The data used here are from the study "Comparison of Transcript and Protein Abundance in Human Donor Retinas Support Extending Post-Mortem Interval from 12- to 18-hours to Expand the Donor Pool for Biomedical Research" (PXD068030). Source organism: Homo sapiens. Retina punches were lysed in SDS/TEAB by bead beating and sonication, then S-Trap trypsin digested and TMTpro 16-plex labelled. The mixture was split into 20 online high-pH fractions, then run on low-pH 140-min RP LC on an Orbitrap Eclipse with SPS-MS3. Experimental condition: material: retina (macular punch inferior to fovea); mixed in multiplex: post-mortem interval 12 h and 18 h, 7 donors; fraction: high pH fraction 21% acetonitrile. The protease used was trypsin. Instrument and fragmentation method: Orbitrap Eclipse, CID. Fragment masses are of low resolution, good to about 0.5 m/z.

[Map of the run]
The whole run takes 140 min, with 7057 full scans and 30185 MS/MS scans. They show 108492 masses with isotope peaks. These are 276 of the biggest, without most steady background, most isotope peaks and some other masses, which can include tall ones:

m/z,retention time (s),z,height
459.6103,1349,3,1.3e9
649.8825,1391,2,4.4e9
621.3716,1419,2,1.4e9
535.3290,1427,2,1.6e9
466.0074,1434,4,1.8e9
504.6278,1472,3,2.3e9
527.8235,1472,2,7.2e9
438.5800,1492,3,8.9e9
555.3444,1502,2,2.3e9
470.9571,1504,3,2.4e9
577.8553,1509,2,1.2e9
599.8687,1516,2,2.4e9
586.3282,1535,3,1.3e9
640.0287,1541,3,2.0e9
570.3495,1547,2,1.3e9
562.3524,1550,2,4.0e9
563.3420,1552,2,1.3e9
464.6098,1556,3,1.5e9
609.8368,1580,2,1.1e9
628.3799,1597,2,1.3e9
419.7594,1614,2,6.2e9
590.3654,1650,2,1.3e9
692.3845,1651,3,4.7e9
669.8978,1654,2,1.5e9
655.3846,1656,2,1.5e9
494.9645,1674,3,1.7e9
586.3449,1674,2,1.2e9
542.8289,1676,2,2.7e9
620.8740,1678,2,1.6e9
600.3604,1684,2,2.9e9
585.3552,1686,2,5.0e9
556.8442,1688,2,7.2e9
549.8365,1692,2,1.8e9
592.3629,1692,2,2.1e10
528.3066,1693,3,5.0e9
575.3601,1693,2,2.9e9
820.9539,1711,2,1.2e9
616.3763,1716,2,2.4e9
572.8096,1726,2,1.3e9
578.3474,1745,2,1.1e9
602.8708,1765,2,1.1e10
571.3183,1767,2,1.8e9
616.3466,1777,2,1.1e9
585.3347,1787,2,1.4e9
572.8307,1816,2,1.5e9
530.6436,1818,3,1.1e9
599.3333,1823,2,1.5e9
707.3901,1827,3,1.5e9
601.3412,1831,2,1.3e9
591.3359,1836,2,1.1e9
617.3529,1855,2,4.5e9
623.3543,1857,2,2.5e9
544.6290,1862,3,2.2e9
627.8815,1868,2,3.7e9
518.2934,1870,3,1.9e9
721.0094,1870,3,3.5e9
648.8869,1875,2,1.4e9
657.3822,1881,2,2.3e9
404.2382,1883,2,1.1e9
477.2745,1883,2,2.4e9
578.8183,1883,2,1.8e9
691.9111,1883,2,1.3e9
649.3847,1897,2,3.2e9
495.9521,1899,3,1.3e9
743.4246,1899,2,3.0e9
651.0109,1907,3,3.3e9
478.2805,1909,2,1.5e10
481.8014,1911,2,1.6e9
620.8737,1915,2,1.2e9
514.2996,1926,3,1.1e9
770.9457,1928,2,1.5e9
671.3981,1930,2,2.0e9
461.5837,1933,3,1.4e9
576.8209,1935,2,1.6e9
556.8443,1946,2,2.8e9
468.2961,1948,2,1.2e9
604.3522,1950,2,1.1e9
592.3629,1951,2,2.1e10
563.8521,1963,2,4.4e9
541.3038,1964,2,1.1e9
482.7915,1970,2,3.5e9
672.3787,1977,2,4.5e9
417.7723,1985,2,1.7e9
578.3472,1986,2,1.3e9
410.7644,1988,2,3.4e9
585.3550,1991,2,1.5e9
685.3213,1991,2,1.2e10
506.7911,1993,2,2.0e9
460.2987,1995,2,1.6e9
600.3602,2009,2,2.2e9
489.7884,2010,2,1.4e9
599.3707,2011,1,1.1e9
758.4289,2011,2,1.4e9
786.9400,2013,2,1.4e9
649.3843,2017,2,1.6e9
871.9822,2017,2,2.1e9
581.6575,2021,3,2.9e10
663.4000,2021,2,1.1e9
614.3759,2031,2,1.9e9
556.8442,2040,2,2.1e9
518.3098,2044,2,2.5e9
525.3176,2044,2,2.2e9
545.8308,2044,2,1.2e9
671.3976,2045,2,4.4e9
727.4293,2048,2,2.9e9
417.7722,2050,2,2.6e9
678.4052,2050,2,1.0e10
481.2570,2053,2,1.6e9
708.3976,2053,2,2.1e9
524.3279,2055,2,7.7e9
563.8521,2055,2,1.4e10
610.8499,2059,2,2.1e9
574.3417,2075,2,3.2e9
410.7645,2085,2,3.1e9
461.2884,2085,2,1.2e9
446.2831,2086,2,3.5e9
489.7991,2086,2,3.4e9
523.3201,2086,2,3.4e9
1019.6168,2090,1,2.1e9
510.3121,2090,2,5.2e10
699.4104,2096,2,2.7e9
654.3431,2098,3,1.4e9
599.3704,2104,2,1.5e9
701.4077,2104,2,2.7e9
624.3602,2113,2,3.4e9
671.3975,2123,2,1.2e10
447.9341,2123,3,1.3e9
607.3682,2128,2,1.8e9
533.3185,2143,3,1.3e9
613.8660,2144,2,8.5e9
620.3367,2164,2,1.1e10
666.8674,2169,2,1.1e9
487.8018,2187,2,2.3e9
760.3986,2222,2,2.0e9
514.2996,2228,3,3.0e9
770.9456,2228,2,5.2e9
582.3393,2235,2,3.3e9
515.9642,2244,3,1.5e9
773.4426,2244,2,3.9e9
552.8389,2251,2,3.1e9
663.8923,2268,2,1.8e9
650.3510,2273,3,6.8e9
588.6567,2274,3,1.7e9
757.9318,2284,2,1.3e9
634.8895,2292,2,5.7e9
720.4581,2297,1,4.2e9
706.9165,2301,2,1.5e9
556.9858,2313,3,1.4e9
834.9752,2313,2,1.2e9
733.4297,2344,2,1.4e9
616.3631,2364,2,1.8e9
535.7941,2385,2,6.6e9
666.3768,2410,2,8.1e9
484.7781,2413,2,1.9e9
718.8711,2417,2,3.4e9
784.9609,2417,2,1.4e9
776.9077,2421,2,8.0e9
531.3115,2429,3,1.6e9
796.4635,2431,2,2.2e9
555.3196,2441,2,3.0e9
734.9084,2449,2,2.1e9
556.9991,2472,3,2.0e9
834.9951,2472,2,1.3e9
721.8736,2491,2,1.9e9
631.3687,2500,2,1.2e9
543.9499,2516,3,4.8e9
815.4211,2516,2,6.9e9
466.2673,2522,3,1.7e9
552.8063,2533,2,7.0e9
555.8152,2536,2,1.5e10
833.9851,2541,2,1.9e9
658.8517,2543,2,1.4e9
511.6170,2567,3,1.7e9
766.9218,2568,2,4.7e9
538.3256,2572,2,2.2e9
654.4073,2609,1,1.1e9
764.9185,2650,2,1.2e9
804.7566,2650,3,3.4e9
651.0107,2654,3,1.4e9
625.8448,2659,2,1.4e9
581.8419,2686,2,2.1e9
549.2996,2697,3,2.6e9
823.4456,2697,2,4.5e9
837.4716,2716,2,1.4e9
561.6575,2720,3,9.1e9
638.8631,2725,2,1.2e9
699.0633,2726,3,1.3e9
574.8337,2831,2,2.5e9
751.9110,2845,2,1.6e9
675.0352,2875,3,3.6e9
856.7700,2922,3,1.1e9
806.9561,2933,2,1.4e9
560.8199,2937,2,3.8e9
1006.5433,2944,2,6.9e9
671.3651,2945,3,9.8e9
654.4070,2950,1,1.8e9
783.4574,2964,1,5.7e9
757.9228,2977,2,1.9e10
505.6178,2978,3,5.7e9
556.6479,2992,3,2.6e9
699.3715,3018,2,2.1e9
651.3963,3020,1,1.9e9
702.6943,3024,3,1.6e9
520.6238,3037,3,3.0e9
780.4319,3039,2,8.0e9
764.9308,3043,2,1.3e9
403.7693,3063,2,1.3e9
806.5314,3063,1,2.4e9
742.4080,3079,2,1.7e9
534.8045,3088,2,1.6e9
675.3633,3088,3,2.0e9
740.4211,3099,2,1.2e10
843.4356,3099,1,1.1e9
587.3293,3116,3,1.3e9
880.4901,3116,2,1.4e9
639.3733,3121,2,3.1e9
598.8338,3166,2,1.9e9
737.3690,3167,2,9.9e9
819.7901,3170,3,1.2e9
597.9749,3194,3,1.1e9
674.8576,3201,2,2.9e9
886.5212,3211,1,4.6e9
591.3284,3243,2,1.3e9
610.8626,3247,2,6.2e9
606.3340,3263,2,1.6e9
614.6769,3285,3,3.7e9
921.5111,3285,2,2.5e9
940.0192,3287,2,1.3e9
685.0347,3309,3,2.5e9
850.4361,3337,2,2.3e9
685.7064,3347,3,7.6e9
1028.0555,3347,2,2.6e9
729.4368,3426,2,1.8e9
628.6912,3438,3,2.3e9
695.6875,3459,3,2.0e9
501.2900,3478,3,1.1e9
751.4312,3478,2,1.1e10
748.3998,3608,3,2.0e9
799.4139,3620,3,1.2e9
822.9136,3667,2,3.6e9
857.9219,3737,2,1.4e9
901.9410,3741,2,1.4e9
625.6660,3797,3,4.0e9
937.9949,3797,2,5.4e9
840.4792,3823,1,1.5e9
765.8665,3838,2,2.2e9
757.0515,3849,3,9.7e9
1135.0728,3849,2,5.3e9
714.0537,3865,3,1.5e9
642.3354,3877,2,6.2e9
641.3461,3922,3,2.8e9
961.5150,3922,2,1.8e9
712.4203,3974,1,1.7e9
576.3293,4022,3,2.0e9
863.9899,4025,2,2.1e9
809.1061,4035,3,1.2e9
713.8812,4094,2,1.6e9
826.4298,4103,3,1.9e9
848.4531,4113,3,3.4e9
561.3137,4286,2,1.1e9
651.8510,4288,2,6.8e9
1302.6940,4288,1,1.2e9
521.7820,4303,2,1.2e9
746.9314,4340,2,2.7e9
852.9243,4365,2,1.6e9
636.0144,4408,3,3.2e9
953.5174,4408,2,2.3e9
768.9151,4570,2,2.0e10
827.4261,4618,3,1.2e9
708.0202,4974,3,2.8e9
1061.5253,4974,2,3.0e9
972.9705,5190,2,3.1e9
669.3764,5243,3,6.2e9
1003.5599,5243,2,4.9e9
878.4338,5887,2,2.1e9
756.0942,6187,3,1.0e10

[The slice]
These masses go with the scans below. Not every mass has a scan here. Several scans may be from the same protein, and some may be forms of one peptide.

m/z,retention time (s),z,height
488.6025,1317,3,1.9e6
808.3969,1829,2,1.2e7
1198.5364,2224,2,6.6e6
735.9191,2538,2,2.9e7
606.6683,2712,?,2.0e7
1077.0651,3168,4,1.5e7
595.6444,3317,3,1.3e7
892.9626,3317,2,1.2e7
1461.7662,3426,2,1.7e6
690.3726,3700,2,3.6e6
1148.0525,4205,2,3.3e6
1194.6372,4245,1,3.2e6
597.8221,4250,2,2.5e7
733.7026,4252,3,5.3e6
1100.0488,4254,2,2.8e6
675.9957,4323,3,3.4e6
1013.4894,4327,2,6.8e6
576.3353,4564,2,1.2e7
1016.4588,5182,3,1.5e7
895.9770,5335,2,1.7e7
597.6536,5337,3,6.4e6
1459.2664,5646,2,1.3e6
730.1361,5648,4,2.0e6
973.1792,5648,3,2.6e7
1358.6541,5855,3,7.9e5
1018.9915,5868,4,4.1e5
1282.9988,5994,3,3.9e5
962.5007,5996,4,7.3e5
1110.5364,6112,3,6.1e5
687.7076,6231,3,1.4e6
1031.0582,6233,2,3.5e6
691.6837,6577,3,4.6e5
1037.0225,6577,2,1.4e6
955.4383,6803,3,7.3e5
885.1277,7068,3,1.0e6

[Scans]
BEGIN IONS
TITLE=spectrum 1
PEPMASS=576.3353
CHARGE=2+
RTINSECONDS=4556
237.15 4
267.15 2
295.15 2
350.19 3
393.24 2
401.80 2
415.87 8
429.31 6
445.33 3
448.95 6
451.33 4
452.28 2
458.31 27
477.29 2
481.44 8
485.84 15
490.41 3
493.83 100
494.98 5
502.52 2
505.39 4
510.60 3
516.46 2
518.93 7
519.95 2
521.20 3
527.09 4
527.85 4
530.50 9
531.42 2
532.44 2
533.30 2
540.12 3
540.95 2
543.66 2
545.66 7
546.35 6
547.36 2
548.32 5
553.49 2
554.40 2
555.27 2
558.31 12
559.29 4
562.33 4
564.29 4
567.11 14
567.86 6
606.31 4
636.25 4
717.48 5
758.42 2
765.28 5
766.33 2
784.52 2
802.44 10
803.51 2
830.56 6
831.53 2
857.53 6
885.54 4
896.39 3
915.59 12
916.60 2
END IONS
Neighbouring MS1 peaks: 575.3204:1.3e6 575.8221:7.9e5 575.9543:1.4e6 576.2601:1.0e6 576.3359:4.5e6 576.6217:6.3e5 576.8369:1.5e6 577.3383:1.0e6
Assignment: (tmtpro)-ATEPVIAF
Match confidence: medium, 80%
Matched peaks:
237.15 y2+
350.19 y3+
546.35 y5+
477.29 b2+
606.31 b3+
802.44 b5+
915.59 b6+
758.42 y7-H2O+
784.52 b5-H2O+
567.11 prec-H2O++
547.36 y5+ isotope
803.51 b5+ isotope
916.60 b6+ isotope

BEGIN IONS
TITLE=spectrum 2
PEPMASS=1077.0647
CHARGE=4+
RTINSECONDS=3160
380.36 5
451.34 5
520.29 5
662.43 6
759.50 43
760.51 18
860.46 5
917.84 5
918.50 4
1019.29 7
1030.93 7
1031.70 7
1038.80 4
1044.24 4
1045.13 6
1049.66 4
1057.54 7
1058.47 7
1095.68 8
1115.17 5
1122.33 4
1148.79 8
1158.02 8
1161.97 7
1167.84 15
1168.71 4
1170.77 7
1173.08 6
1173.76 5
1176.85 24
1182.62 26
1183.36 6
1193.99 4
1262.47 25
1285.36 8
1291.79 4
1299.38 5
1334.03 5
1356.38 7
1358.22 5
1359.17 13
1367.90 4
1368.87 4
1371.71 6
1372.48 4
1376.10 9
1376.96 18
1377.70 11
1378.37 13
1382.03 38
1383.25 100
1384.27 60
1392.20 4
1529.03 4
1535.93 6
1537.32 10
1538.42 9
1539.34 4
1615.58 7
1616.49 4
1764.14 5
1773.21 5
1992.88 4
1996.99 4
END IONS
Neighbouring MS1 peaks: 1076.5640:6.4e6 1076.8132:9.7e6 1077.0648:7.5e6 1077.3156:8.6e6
Assignment: (tmtpro)-LNVQWLRAHLGIVSQEPILFDC(cam)SIAENIAYGDNSR picked at isotope +2
Match confidence: very low, 35%
Matched peaks:
1299.38 y23++
1182.62 y31+++
759.50 b4+
1058.47 b6+
1535.93 b10+
1367.90 b21++
1376.96 b34+++
1359.17 b21-NH3++ or b21-H2O++
1376.10 y25-NH3++ or y25-H2O++
760.51 b4+ isotope

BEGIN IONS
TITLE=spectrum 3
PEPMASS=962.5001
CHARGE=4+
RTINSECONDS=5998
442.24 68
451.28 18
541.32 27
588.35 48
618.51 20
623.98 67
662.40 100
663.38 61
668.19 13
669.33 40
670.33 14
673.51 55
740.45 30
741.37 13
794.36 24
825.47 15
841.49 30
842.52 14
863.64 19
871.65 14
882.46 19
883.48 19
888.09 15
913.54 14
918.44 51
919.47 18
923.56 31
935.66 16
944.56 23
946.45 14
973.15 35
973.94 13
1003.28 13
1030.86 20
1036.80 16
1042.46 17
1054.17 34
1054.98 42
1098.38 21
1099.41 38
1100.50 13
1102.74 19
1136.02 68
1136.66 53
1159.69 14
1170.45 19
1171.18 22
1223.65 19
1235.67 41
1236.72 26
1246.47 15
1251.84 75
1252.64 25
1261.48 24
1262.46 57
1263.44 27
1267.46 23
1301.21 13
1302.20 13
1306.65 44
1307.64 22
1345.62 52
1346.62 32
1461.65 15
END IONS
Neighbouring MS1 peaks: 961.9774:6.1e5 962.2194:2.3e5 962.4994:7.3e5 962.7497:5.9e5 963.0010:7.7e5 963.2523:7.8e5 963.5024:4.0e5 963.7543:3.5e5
Assignment: (tmtpro)-AVENTVQEAVGQDEAVYM(ox)EEVPLALTAQVPGLR
Match confidence: fairly high, 90%
Matched peaks:
442.24 y4+
541.32 y5+
669.33 y6+
740.45 y7+
841.49 y8+
1235.67 y12+
618.51 y12++
1251.84 y23++
1301.21 y24++
918.44 b6+
1246.47 b9+
1345.62 b10+
888.09 b14++
973.15 b16++
1054.98 b17++
1306.65 b21++
670.33 y6+ isotope
741.37 y7+ isotope
842.52 y8+ isotope
919.47 b6+ isotope
1236.72 y12+ isotope
1346.62 b10+ isotope

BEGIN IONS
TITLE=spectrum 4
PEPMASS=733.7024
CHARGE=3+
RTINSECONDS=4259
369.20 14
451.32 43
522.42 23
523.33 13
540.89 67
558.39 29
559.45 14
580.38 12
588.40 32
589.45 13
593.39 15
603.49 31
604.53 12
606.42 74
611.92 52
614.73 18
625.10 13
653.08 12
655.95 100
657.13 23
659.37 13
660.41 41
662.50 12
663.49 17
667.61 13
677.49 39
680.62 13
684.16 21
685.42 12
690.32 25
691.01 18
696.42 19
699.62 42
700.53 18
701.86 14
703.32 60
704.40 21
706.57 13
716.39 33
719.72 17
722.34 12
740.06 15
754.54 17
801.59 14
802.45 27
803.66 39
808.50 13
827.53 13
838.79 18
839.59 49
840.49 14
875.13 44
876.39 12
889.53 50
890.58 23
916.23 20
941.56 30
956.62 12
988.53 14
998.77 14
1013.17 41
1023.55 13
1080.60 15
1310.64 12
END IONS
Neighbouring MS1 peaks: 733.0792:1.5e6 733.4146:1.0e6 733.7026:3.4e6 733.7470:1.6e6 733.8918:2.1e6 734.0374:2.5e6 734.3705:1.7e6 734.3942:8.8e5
Assignment: (tmtpro)-LYDPTEGMVSVDGQDIR
Match confidence: fairly high, 90%
Matched peaks:
588.40 y5+
703.32 y6+
802.45 y7+
889.53 y8+
988.53 y9+
696.42 b3+
1023.55 b6+
1080.60 b7+
606.42 b8++
1310.64 b9+
655.95 b9++
699.62 b10++
956.62 b15++
1013.17 b16++
685.42 y6-H2O+
740.06 b11-H2O++
589.45 y5+ isotope
704.40 y6+ isotope
890.58 y8+ isotope

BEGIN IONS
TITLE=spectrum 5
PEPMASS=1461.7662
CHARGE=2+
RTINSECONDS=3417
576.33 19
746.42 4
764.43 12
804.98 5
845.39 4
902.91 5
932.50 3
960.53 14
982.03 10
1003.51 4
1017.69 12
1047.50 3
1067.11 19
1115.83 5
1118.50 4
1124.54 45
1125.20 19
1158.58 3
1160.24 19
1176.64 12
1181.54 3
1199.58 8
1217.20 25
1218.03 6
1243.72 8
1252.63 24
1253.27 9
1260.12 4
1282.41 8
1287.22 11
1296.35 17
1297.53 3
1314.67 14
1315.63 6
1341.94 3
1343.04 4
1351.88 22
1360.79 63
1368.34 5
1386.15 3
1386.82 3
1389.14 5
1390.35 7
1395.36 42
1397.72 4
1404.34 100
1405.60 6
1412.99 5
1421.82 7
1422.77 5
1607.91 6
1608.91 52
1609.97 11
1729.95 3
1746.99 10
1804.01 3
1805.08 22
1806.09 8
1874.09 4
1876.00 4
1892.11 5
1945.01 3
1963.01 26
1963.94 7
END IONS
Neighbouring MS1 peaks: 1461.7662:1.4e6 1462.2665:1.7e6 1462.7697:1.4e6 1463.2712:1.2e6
Assignment: (tmtpro)-VGDSTPVSEK(tmtpro)PVSAAVDANASESP
Match confidence: high, 99%
Matched peaks:
1118.50 y12+
1314.67 y14+
1746.99 y15+
1876.00 y16+
1963.01 y17+
1260.12 y23++
576.33 b3+
764.43 b5+
1047.50 b8+
1176.64 b9+
1608.91 b10+
1805.08 b12+
1892.11 b13+
1017.69 b15++
1067.11 b16++
1124.54 b17++
1160.24 b18++
1217.20 b19++
1252.63 b20++
1296.35 b21++
1360.79 b22++
1404.34 b23++
1199.58 y13-H2O+
1729.95 y15-NH3+
746.42 b5-H2O+
1158.58 b9-H2O+
1874.09 b13-H2O+
1287.22 b21-H2O++
1351.88 b22-H2O++
1395.36 b23-H2O++
932.50 a7+
960.53 b7+ or y10+
982.03 y17++ or b14++
1315.63 y14+ isotope
1609.97 b10+ isotope
1806.09 b12+ isotope
1963.94 y17+ isotope

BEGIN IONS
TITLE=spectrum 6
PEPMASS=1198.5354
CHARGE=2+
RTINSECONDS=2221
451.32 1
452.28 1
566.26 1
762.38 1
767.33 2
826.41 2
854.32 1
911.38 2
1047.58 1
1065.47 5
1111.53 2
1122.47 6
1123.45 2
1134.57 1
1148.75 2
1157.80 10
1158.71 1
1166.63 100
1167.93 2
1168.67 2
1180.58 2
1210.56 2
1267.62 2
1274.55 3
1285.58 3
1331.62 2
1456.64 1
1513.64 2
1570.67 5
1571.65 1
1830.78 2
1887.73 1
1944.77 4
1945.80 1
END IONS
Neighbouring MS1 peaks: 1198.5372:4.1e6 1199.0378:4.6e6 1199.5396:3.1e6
Assignment: unassigned

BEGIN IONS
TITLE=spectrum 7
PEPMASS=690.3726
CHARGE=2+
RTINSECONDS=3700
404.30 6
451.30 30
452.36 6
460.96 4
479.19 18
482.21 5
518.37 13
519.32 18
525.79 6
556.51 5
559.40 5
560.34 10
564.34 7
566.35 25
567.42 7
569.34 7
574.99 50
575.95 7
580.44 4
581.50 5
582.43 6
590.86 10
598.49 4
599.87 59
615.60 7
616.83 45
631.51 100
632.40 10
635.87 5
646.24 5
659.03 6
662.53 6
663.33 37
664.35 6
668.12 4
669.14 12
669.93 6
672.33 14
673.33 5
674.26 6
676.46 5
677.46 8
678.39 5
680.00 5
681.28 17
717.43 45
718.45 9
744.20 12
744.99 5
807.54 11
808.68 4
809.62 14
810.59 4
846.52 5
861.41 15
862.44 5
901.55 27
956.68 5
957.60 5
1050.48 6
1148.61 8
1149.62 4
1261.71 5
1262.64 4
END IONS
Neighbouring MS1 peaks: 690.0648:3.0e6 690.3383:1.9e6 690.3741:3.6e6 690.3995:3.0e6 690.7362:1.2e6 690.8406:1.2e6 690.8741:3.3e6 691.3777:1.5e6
Assignment: (tmtpro)-TLPTPSPEAY
Match confidence: high, 99%
Matched peaks:
479.19 y4+
566.35 y5+
663.33 y6+
861.41 y8+
519.32 b2+
717.43 b4+
901.55 b6+
598.49 b3-H2O+
681.28 prec-H2O++
567.42 y5+ isotope
664.35 y6+ isotope
718.45 b4+ isotope
862.44 y8+ isotope

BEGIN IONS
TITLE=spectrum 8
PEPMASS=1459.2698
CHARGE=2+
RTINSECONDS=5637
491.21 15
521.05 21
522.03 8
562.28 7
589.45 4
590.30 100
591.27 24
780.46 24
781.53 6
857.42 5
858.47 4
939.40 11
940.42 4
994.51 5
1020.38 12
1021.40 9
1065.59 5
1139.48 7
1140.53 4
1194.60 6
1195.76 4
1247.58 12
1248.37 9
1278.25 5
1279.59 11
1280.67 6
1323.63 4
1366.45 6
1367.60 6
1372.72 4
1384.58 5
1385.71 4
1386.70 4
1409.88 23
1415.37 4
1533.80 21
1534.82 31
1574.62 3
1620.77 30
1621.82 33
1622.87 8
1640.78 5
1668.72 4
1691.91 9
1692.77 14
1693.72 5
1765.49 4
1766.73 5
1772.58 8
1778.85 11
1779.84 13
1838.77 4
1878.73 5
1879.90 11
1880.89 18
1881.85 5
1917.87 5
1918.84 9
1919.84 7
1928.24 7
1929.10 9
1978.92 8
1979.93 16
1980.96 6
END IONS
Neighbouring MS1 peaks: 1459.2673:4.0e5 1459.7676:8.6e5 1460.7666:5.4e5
Assignment: (tmtpro)-GEVPC(triox)TVTSASPLEEATLSELK(tmtpro)
Match confidence: fairly high, 85%
Matched peaks:
780.46 y4+
994.51 y6+
1065.59 y7+
1194.60 y8+
1323.63 y9+
1533.80 y11+
1620.77 y12+
1691.91 y13+
1778.85 y14+
1879.90 y15+
1978.92 y16+
491.21 b2+
590.30 b3+
939.40 b6+
1139.48 b8+
1384.58 b11+
1020.38 b7-H2O+
1279.59 b10-H2O+
1366.45 b11-H2O+
562.28 a3+
591.27 b3+ isotope
781.53 y4+ isotope
1021.40 b7-H2O+ isotope
1140.53 b8+ isotope
1195.76 y8+ isotope
1280.67 b10-H2O+ isotope
1385.71 b11+ isotope
1621.82 y12+ isotope
1779.84 y14+ isotope

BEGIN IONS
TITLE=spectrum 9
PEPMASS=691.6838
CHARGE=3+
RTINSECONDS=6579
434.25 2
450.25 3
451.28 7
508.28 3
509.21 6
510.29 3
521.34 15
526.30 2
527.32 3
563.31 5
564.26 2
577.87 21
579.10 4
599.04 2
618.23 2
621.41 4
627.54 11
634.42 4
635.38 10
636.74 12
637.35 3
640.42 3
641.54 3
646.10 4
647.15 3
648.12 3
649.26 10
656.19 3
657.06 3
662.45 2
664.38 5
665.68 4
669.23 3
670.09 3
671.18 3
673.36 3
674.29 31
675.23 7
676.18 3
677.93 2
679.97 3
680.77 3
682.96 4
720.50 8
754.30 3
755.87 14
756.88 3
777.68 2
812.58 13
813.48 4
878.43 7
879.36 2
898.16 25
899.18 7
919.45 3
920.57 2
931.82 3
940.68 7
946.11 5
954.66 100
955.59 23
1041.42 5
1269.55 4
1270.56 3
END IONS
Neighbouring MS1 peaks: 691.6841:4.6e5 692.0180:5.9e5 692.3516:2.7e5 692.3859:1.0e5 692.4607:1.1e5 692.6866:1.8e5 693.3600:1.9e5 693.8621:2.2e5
Assignment: (tmtpro)-EEADEYIDIGALNGIF
Match confidence: fairly high, 90%
Matched peaks:
450.25 y4+
919.45 y9+
434.25 b1+
878.43 b5+
1041.42 b6+
521.34 b6++
577.87 b7++
1269.55 b8+
635.38 b8++
720.50 b10++
755.87 b11++
812.58 b12++
898.16 b14++
954.66 b15++
674.29 y7-NH3+
675.23 y7-NH3+ isotope
879.36 b5+ isotope
920.57 y9+ isotope
1270.56 b8+ isotope

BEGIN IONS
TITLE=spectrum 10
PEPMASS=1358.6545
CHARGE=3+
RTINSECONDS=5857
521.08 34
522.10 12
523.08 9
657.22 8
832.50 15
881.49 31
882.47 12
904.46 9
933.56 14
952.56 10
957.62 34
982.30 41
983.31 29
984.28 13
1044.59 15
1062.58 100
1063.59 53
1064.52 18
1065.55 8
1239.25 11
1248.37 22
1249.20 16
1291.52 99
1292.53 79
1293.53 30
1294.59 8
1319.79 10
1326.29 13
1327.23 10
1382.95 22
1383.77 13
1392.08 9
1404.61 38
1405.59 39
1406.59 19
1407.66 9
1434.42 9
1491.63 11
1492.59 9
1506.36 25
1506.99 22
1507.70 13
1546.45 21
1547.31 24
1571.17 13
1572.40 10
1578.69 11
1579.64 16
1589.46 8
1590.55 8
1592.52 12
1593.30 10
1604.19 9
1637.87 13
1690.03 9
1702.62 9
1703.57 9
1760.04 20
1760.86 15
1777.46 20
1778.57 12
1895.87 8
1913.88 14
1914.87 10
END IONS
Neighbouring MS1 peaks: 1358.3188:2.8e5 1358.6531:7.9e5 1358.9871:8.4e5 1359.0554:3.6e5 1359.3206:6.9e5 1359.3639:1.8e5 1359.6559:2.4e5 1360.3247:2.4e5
Assignment: (tmtpro)-LLSTITEPTSGGSC(cam)DASLAEEASSLPLVSEESEMDR picked at isotope +1
Match confidence: fairly high, 90%
Matched peaks:
982.30 y8+
1291.52 y11+
1404.61 y12+
1491.63 y13+
1578.69 y14+
1506.36 y29++
1571.17 y30++
832.50 b5+
933.56 b6+
1062.58 b7+
1248.37 b22++
1546.45 b28++
1044.59 b7-H2O+
1239.25 b22-H2O++
1326.29 b24-H2O++ or y25-H2O++
983.31 y8+ isotope
1063.59 b7+ isotope
1292.53 y11+ isotope
1405.59 y12+ isotope
1492.59 y13+ isotope

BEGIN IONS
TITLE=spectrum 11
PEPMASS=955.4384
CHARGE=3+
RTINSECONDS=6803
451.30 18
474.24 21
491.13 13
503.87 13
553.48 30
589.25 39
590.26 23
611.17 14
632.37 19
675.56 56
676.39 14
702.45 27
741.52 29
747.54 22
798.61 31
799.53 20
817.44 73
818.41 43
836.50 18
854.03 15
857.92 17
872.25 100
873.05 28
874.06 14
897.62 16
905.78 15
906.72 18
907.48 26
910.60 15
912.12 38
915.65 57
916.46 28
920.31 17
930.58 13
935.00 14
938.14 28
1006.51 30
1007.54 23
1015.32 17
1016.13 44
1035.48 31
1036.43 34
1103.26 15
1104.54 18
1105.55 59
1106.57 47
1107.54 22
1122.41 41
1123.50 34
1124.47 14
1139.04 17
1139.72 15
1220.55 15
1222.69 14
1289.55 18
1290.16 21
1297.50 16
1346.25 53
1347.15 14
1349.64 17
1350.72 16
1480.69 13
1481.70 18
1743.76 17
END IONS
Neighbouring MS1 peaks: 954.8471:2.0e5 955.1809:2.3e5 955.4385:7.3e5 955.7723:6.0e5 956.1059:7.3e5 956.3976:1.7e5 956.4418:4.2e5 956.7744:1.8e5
Assignment: (tmtpro)-DVLDC(cam)VVDEMDFSSMDLDDALR
Match confidence: high, 99%
Matched peaks:
474.24 y4+
589.25 y5+
702.45 y6+
817.44 y7+
1035.48 y9+
1122.41 y10+
632.37 b3+
747.54 b4+
907.48 b5+
1006.51 b6+
503.87 b6++
1105.55 b7+
1220.55 b8+
1349.64 b9+
675.56 b9++
1480.69 b10+
798.61 b11++
872.25 b12++
915.65 b13++
1289.55 b20++
1104.54 y10-H2O+
818.41 y7+ isotope
1007.54 b6+ isotope
1106.57 b7+ isotope
1123.50 y10+ isotope
1350.72 b9+ isotope

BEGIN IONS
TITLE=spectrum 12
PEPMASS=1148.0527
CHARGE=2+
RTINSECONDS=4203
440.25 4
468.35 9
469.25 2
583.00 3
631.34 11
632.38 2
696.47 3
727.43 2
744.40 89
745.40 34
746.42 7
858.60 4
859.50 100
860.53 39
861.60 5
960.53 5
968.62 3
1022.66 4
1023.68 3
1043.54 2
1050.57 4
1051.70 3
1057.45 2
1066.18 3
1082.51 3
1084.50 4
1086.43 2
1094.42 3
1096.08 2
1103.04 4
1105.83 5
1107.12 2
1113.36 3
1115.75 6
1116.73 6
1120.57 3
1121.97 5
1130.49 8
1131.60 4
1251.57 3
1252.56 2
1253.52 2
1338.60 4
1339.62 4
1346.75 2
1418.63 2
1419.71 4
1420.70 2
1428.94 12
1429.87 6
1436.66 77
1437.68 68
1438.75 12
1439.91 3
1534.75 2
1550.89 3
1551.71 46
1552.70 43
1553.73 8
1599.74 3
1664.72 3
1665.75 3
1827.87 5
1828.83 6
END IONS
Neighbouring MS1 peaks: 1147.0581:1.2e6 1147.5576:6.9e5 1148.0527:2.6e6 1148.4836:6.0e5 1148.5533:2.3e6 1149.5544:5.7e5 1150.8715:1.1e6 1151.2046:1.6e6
Assignment: (tmtpro)-YYIDPSTYEDPC(cam)QAIR
Match confidence: high, 99%
Matched peaks:
1436.66 y12+
1551.71 y13+
1664.72 y14+
1827.87 y15+
468.35 b1+
631.34 b2+
1043.54 b6+
440.25 a1+
744.40 y6+ or b3+
859.50 b4+ or y7+
632.38 b2+ isotope
1437.68 y12+ isotope
1552.70 y13+ isotope
1665.75 y14+ isotope
1828.83 y15+ isotope

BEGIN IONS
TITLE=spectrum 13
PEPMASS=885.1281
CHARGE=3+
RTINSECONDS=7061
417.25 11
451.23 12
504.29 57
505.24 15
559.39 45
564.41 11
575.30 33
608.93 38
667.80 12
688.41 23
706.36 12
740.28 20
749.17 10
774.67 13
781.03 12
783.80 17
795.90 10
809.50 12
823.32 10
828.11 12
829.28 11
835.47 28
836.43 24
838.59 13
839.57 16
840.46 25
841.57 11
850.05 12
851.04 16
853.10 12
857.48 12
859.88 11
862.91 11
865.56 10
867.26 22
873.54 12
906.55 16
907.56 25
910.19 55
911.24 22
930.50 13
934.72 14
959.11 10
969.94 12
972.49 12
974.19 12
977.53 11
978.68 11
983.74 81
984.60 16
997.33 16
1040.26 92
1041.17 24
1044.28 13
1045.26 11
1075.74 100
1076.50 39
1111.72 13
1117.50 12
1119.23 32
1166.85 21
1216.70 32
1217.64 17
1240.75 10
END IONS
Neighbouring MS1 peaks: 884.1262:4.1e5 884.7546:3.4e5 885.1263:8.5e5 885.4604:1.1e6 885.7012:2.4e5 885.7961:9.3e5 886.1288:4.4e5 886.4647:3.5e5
Assignment: (tmtpro)-N(deam)SAQIANLVSEDEAAFLASLER
Match confidence: medium, 80%
Next best: (tmtpro)-NSAQ(deam)IANLVSEDEAAFLASLER - very low, 5%
Same sequence; the site is what is uncertain.
Matched peaks, taking the likeliest candidate:
417.25 y3+
504.29 y4+
575.30 y5+
688.41 y6+
835.47 y7+
906.55 y8+
977.53 y9+
706.36 b4+
559.39 b8++
1216.70 b9+
608.93 b9++
774.67 b12++
910.19 b15++
983.74 b16++
1040.26 b17++
1075.74 b18++
1119.23 b19++
865.56 b14-H2O++
1117.50 y21++ or b8+
505.24 y4+ isotope
1217.64 b9+ isotope

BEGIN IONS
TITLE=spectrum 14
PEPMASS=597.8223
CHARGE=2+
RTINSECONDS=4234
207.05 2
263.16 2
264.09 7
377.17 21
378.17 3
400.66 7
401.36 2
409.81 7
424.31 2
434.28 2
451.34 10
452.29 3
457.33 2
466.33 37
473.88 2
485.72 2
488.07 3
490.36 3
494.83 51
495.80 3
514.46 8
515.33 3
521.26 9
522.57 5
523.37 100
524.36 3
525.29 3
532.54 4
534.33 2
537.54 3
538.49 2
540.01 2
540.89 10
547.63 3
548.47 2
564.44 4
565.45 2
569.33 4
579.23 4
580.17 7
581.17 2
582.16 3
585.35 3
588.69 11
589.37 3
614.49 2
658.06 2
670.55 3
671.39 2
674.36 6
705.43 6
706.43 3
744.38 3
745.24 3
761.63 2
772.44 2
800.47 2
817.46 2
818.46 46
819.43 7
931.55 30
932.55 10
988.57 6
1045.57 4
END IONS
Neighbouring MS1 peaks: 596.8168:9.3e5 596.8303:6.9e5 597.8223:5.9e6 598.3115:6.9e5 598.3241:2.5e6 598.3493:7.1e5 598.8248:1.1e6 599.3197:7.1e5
Assignment: (tmtpro)-TDPSILGGM
Match confidence: high, 99%
Matched peaks:
207.05 y2+
264.09 y3+
377.17 y4+
490.36 y5+
674.36 y7+
521.26 b2+
705.43 b4+
818.46 b5+
931.55 b6+
988.57 b7+
1045.57 b8+
800.47 b5-H2O+
588.69 prec-H2O++
378.17 y4+ isotope
706.43 b4+ isotope
819.43 b5+ isotope
932.55 b6+ isotope

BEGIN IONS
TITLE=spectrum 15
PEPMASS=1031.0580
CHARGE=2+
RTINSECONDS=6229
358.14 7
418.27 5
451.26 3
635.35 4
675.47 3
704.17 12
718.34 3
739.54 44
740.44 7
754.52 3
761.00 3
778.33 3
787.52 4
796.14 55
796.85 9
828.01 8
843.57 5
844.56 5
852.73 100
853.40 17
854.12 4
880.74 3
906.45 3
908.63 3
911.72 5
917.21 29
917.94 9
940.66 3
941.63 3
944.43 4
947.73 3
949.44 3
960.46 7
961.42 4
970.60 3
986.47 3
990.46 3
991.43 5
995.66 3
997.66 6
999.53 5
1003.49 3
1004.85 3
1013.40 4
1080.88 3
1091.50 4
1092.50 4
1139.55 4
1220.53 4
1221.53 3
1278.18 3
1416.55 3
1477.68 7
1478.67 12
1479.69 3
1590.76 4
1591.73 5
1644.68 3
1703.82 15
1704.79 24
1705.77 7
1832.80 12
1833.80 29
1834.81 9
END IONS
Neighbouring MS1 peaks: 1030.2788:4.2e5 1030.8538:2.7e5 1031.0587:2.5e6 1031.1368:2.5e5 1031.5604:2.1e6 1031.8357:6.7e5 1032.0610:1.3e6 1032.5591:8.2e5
Assignment: (tmtpro)-LPDNVTFEEGALIEPL
Match confidence: fairly high, 90%
Matched peaks:
358.14 y3+
970.60 y9+
418.27 b1+
843.57 b5+
944.43 b6+
1091.50 b7+
1220.53 b8+
1477.68 b11+
1590.76 b12+
1703.82 b13+
1832.80 b14+
1221.53 b8+ isotope

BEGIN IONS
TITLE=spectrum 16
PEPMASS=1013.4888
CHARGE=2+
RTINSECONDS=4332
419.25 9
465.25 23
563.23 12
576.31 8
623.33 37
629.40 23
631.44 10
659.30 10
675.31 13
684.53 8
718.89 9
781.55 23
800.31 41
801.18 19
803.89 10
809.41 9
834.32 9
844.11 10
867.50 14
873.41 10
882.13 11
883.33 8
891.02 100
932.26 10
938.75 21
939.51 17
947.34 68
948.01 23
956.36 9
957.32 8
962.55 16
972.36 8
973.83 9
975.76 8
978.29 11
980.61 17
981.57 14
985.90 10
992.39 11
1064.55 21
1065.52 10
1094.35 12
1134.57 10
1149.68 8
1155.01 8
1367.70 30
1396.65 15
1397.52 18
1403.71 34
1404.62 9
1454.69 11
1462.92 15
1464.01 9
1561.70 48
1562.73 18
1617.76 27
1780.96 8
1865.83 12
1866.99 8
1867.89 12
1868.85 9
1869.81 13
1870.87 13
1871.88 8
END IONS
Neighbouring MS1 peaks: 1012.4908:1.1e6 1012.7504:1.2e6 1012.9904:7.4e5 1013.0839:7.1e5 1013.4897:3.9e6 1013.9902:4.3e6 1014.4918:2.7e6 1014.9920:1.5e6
Assignment: (tmtpro)-C(cam)PPGMDNVLDYGLDR
Match confidence: fairly high, 90%
Matched peaks:
623.33 y5+
1064.55 y9+
1367.70 y12+
684.53 y12++
1561.70 y14+
781.55 y14++
465.25 b1+
659.30 b3+
962.55 b6+
1403.71 b10+
631.44 a3+
1065.52 y9+ isotope
1404.62 b10+ isotope
1562.73 y14+ isotope

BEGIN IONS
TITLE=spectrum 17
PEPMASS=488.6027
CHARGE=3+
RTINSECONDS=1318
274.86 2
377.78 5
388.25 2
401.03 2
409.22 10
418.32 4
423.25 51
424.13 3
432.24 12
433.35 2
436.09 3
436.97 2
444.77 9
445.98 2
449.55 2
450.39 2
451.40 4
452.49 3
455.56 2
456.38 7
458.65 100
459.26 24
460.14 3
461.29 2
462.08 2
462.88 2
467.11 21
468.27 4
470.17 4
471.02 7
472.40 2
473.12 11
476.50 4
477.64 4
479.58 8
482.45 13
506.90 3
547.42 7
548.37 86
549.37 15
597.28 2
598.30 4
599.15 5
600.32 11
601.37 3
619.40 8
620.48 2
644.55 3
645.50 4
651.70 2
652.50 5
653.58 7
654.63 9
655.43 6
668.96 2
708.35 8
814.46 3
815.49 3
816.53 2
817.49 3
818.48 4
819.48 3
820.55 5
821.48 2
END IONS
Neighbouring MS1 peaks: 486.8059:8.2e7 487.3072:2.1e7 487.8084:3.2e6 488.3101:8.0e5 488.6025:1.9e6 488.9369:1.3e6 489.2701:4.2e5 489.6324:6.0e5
Assignment: (tmtpro)-GGEC(cam)HAPK(tmtpro)
Match confidence: fairly high, 90%
Matched peaks:
451.40 y1+
619.40 y3+
708.35 b4+
423.25 b5++
458.65 b6++ or y5++
548.37 y2+ or b3+
620.48 y3+ isotope

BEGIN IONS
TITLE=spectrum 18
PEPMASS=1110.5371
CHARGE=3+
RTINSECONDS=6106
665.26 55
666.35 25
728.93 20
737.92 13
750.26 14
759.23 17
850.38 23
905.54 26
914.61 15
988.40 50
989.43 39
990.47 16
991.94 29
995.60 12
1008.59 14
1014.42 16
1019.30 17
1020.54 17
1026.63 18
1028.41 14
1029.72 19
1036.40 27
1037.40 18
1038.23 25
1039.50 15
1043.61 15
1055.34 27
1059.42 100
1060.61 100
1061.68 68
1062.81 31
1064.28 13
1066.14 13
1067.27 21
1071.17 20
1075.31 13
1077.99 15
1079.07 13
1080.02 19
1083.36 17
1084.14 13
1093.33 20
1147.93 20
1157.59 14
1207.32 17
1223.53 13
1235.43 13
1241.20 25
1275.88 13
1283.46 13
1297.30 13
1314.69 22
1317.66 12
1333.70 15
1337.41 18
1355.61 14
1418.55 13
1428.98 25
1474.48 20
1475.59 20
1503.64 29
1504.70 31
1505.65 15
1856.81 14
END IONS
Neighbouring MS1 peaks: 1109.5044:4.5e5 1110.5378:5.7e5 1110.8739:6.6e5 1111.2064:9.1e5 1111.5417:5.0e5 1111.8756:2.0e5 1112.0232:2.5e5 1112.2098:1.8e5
Assignment: (tmtpro)-ASSDPPEAPC(cam)TGPPSAPQELWFEVQGSAL
Match confidence: fairly high, 90%
Matched peaks:
850.38 y8+
1036.40 y9+
1503.64 y13+
665.26 b4+
988.40 b7+
1059.42 b8+
1474.48 b12+
1026.63 b18++
1147.93 b20++
666.35 b4+ isotope
989.43 b7+ isotope
1037.40 y9+ isotope
1475.59 b12+ isotope
1504.70 y13+ isotope

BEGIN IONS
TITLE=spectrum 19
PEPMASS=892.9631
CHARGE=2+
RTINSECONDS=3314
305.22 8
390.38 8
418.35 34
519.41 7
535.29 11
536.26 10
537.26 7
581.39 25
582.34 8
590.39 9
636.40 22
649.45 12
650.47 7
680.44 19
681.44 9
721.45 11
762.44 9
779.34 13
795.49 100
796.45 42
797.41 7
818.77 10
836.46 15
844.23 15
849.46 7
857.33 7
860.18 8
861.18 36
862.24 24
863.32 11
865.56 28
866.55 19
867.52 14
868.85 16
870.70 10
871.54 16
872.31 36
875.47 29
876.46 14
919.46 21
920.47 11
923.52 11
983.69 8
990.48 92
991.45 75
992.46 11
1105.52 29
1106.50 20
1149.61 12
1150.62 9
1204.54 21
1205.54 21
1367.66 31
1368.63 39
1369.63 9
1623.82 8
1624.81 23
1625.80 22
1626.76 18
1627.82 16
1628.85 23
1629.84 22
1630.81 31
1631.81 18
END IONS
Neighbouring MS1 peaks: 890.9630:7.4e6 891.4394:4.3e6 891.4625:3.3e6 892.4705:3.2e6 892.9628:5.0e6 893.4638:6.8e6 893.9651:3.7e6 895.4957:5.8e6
Assignment: (tmtpro)-LYVDAGPETMTQR
Match confidence: high, 99%
Matched peaks:
535.29 y4+
636.40 y5+
919.46 y8+
990.48 y9+
1105.52 y10+
1204.54 y11+
1367.66 y12+
418.35 b1+
581.39 b2+
680.44 b3+
795.49 b4+
866.55 b5+
923.52 b6+
1149.61 b8+
849.46 b5-NH3+
390.38 a1+
582.34 b2+ isotope
681.44 b3+ isotope
796.45 b4+ isotope
920.47 y8+ isotope
1106.50 y10+ isotope
1150.62 b8+ isotope

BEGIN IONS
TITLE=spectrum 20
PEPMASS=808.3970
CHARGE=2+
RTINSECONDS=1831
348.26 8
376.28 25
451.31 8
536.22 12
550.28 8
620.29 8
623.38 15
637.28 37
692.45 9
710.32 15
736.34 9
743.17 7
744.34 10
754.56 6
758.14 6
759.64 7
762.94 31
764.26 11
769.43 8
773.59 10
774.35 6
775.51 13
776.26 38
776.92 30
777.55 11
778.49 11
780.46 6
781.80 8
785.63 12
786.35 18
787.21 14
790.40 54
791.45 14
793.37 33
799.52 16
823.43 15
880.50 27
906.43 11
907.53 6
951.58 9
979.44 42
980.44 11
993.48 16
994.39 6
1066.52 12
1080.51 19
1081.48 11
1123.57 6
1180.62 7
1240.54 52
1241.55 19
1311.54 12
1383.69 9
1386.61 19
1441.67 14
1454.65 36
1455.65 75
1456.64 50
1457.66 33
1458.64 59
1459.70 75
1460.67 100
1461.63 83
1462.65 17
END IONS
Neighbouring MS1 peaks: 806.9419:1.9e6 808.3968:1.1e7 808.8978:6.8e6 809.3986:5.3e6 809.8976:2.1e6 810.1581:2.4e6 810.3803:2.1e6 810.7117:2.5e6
Assignment: (tmtpro)-AC(cam)SSLGVSGGTC(cam)R
Match confidence: high, 99%
Matched peaks:
550.28 y5+
637.28 y6+
736.34 y7+
793.37 y8+
906.43 y9+
993.48 y10+
1080.51 y11+
1240.54 y12+
376.28 b1+
536.22 b2+
623.38 b3+
710.32 b4+
823.43 b5+
880.50 b6+
979.44 b7+
1066.52 b8+
1123.57 b9+
1180.62 b10+
1441.67 b12+
620.29 y6-NH3+
692.45 b4-H2O+
348.26 a1+
951.58 a7+
799.52 prec-H2O++
907.53 y9+ isotope
980.44 b7+ isotope
994.39 y10+ isotope
1081.48 y11+ isotope
1241.55 y12+ isotope

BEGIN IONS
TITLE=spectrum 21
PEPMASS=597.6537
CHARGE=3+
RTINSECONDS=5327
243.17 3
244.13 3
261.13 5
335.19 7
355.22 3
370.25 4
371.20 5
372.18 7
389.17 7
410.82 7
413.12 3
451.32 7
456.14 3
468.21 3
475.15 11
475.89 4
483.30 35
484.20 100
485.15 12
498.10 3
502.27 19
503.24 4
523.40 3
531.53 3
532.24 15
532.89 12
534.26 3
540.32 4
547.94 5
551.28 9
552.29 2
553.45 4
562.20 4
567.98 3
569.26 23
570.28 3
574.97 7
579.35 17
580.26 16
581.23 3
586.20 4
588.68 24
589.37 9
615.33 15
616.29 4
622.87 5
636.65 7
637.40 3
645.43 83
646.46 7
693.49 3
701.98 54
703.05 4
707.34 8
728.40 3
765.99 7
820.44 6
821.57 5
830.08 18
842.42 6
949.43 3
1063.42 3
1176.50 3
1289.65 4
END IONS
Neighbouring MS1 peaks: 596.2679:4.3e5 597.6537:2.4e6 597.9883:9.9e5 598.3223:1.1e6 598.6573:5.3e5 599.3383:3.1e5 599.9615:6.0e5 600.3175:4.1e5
Assignment: (tmtpro)-SADELENLILQQN
Match confidence: fairly high, 90%
Matched peaks:
261.13 y2+
389.17 y3+
502.27 y4+
615.33 y5+
728.40 y6+
842.42 y7+
707.34 b4+
820.44 b5+
949.43 b6+
475.15 b6++
1063.42 b7+
532.24 b7++
1176.50 b8+
588.68 b8++
1289.65 b9+
645.43 b9++
701.98 b10++
765.99 b11++
830.08 b12++
371.20 y3-H2O+
372.18 y3-NH3+
484.20 y4-H2O+
485.15 y4-H2O+ isotope
503.24 y4+ isotope
616.29 y5+ isotope

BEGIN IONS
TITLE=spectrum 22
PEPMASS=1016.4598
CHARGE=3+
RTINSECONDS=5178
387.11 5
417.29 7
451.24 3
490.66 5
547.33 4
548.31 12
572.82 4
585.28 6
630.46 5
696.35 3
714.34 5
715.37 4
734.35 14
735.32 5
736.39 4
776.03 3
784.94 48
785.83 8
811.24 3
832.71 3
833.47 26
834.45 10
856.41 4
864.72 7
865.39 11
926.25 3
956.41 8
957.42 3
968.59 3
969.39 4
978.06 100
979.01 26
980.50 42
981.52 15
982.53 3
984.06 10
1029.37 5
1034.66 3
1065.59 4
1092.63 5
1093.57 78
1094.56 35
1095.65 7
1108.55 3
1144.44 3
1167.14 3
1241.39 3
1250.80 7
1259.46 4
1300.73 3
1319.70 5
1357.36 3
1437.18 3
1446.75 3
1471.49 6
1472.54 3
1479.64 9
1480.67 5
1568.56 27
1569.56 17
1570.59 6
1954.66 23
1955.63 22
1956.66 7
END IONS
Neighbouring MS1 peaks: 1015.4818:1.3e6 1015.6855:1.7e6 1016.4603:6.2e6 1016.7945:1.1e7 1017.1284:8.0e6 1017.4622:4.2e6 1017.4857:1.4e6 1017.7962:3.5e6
Assignment: (tmtpro)-GADWVFIPEC(cam)PPDDDWEEHLC(cam)R
Match confidence: high, 99%
Matched peaks:
585.28 y4+
714.34 y5+
1029.37 y7+
1144.44 y8+
572.82 y8++
1259.46 y9+
630.46 y9++
1471.49 y11+
1568.56 y12+
784.94 y12++
864.72 y13++
1954.66 y15+
978.06 y15++
1034.66 y16++
1250.80 y19++
548.31 b3+
734.35 b4+
833.47 b5+
980.50 b6+
1093.57 b7+
1319.70 b9+
1479.64 b10+
1300.73 b19++
1437.18 b21++
696.35 y5-H2O+
1065.59 a7+
735.32 b4+ isotope
834.45 b5+ isotope
981.52 b6+ isotope
1094.56 b7+ isotope
1472.54 y11+ isotope
1480.67 b10+ isotope
1569.56 y12+ isotope
1955.63 y15+ isotope

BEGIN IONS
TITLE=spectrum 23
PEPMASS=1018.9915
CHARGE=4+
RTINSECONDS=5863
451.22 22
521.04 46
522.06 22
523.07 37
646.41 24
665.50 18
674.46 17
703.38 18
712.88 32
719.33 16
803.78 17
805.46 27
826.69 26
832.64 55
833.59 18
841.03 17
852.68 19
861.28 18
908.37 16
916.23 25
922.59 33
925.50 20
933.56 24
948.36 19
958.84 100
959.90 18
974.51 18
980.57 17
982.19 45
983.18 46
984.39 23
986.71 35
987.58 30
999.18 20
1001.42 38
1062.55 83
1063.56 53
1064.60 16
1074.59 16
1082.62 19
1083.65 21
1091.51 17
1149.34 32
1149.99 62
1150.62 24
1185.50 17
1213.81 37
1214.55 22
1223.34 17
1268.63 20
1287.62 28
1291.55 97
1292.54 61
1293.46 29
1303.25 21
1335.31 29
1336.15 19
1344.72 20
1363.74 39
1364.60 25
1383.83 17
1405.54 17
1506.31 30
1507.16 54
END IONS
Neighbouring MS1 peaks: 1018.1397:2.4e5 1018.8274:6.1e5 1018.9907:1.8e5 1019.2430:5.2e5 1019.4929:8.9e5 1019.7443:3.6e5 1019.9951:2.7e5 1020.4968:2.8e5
Assignment: (tmtpro)-LLSTITEPTSGGSC(cam)DASLAEEASSLPLVSEESEMDR
Match confidence: low, 60%
Matched peaks:
982.19 y8+
1291.55 y11+
646.41 y11++
1363.74 y26++
1506.31 y29++
719.33 b4+
832.64 b5+
933.56 b6+
1062.55 b7+
1083.65 b19++
1074.59 b19-H2O++
1335.31 b24++ or y25++
833.59 b5+ isotope
1063.56 b7+ isotope
1292.54 y11+ isotope

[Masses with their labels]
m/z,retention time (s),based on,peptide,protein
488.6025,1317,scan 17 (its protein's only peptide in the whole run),(tmtpro)-GGEC(cam)HAPK(tmtpro),RNF25 (rests on one peptide)
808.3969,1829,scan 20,(tmtpro)-AC(cam)SSLGVSGGTC(cam)R,EPHB6
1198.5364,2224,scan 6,unassigned,-
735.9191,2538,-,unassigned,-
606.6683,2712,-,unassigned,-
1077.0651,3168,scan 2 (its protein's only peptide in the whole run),(tmtpro)-LNVQWLRAHLGIVSQEPILFDC(cam)SIAENIAYGDNSR picked at isotope +2 (only a guess),"ABCB1, if the peptide is right (rests on one peptide)"
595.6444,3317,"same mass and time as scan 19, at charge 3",(tmtpro)-LYVDAGPETMTQR,AK1
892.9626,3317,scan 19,(tmtpro)-LYVDAGPETMTQR,AK1
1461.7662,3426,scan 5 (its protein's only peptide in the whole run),(tmtpro)-VGDSTPVSEK(tmtpro)PVSAAVDANASESP,GORASP2 (rests on one peptide)
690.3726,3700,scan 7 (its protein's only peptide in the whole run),(tmtpro)-TLPTPSPEAY,GSTT2B (or a close relative) (rests on one peptide)
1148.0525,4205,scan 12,(tmtpro)-YYIDPSTYEDPC(cam)QAIR,EPHB6
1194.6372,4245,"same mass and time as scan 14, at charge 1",(tmtpro)-TDPSILGGM,ATP5PO
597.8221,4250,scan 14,(tmtpro)-TDPSILGGM,ATP5PO
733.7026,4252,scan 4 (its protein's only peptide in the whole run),(tmtpro)-LYDPTEGMVSVDGQDIR,ABCB1 (rests on one peptide)
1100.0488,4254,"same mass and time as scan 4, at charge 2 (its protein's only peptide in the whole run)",(tmtpro)-LYDPTEGMVSVDGQDIR,ABCB1 (rests on one peptide)
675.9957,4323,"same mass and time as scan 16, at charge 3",(tmtpro)-C(cam)PPGMDNVLDYGLDR,RGS9
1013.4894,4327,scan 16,(tmtpro)-C(cam)PPGMDNVLDYGLDR,RGS9
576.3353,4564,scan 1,(tmtpro)-ATEPVIAF (uncertain),"AK1, if the peptide is right"
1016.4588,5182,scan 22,(tmtpro)-GADWVFIPEC(cam)PPDDDWEEHLC(cam)R,PFKM
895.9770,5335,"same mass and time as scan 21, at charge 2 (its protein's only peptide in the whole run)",(tmtpro)-SADELENLILQQN,NOL4L (or a close relative) (rests on one peptide)
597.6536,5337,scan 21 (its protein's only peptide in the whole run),(tmtpro)-SADELENLILQQN,NOL4L (or a close relative) (rests on one peptide)
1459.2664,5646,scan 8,(tmtpro)-GEVPC(triox)TVTSASPLEEATLSELK(tmtpro),ATP5PO
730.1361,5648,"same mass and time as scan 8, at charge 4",(tmtpro)-GEVPC(triox)TVTSASPLEEATLSELK(tmtpro),ATP5PO
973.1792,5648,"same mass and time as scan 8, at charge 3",(tmtpro)-GEVPC(triox)TVTSASPLEEATLSELK(tmtpro),ATP5PO
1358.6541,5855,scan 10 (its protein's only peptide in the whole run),(tmtpro)-LLSTITEPTSGGSC(cam)DASLAEEASSLPLVSEESEMDR picked at isotope +1,PREX1 (rests on one peptide)
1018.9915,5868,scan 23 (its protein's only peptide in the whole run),(tmtpro)-LLSTITEPTSGGSC(cam)DASLAEEASSLPLVSEESEMDR (uncertain),"PREX1, if the peptide is right (rests on one peptide)"
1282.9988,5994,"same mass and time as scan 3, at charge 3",(tmtpro)-AVENTVQEAVGQDEAVYM(ox)EEVPLALTAQVPGLR,AARS2
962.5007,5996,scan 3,(tmtpro)-AVENTVQEAVGQDEAVYM(ox)EEVPLALTAQVPGLR,AARS2
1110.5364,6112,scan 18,(tmtpro)-ASSDPPEAPC(cam)TGPPSAPQELWFEVQGSAL,EPHB6
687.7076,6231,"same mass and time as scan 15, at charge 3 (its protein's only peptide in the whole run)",(tmtpro)-LPDNVTFEEGALIEPL,SORD (rests on one peptide)
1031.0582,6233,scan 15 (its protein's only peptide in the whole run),(tmtpro)-LPDNVTFEEGALIEPL,SORD (rests on one peptide)
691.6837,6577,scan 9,(tmtpro)-EEADEYIDIGALNGIF,ACLY
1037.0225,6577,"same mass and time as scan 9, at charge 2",(tmtpro)-EEADEYIDIGALNGIF,ACLY
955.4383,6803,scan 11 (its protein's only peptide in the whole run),(tmtpro)-DVLDC(cam)VVDEMDFSSMDLDDALR,IQSEC2 (rests on one peptide)
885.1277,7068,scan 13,(tmtpro)-N(deam)SAQIANLVSEDEAAFLASLER (site uncertain),AARS2

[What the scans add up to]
- Scans 3 and 13: 2 peptides of Alanine--tRNA ligase, mitochondrial (AARS2, Q5JTZ9). These scans cover residues 393-414 and 679-711 of its 985 residues.
- Scans 8 and 14: 2 peptides of ATP synthase peripheral stalk subunit OSCP, mitochondrial (ATP5PO, P48047). These scans cover residues 137-158 and 177-185 of its 213 residues.
- Scans 12, 18 and 20: 3 peptides of Ephrin type-B receptor 6 (EPHB6, O15197). These scans cover residues 113-125, 357-385 and 644-659 of its 1021 residues.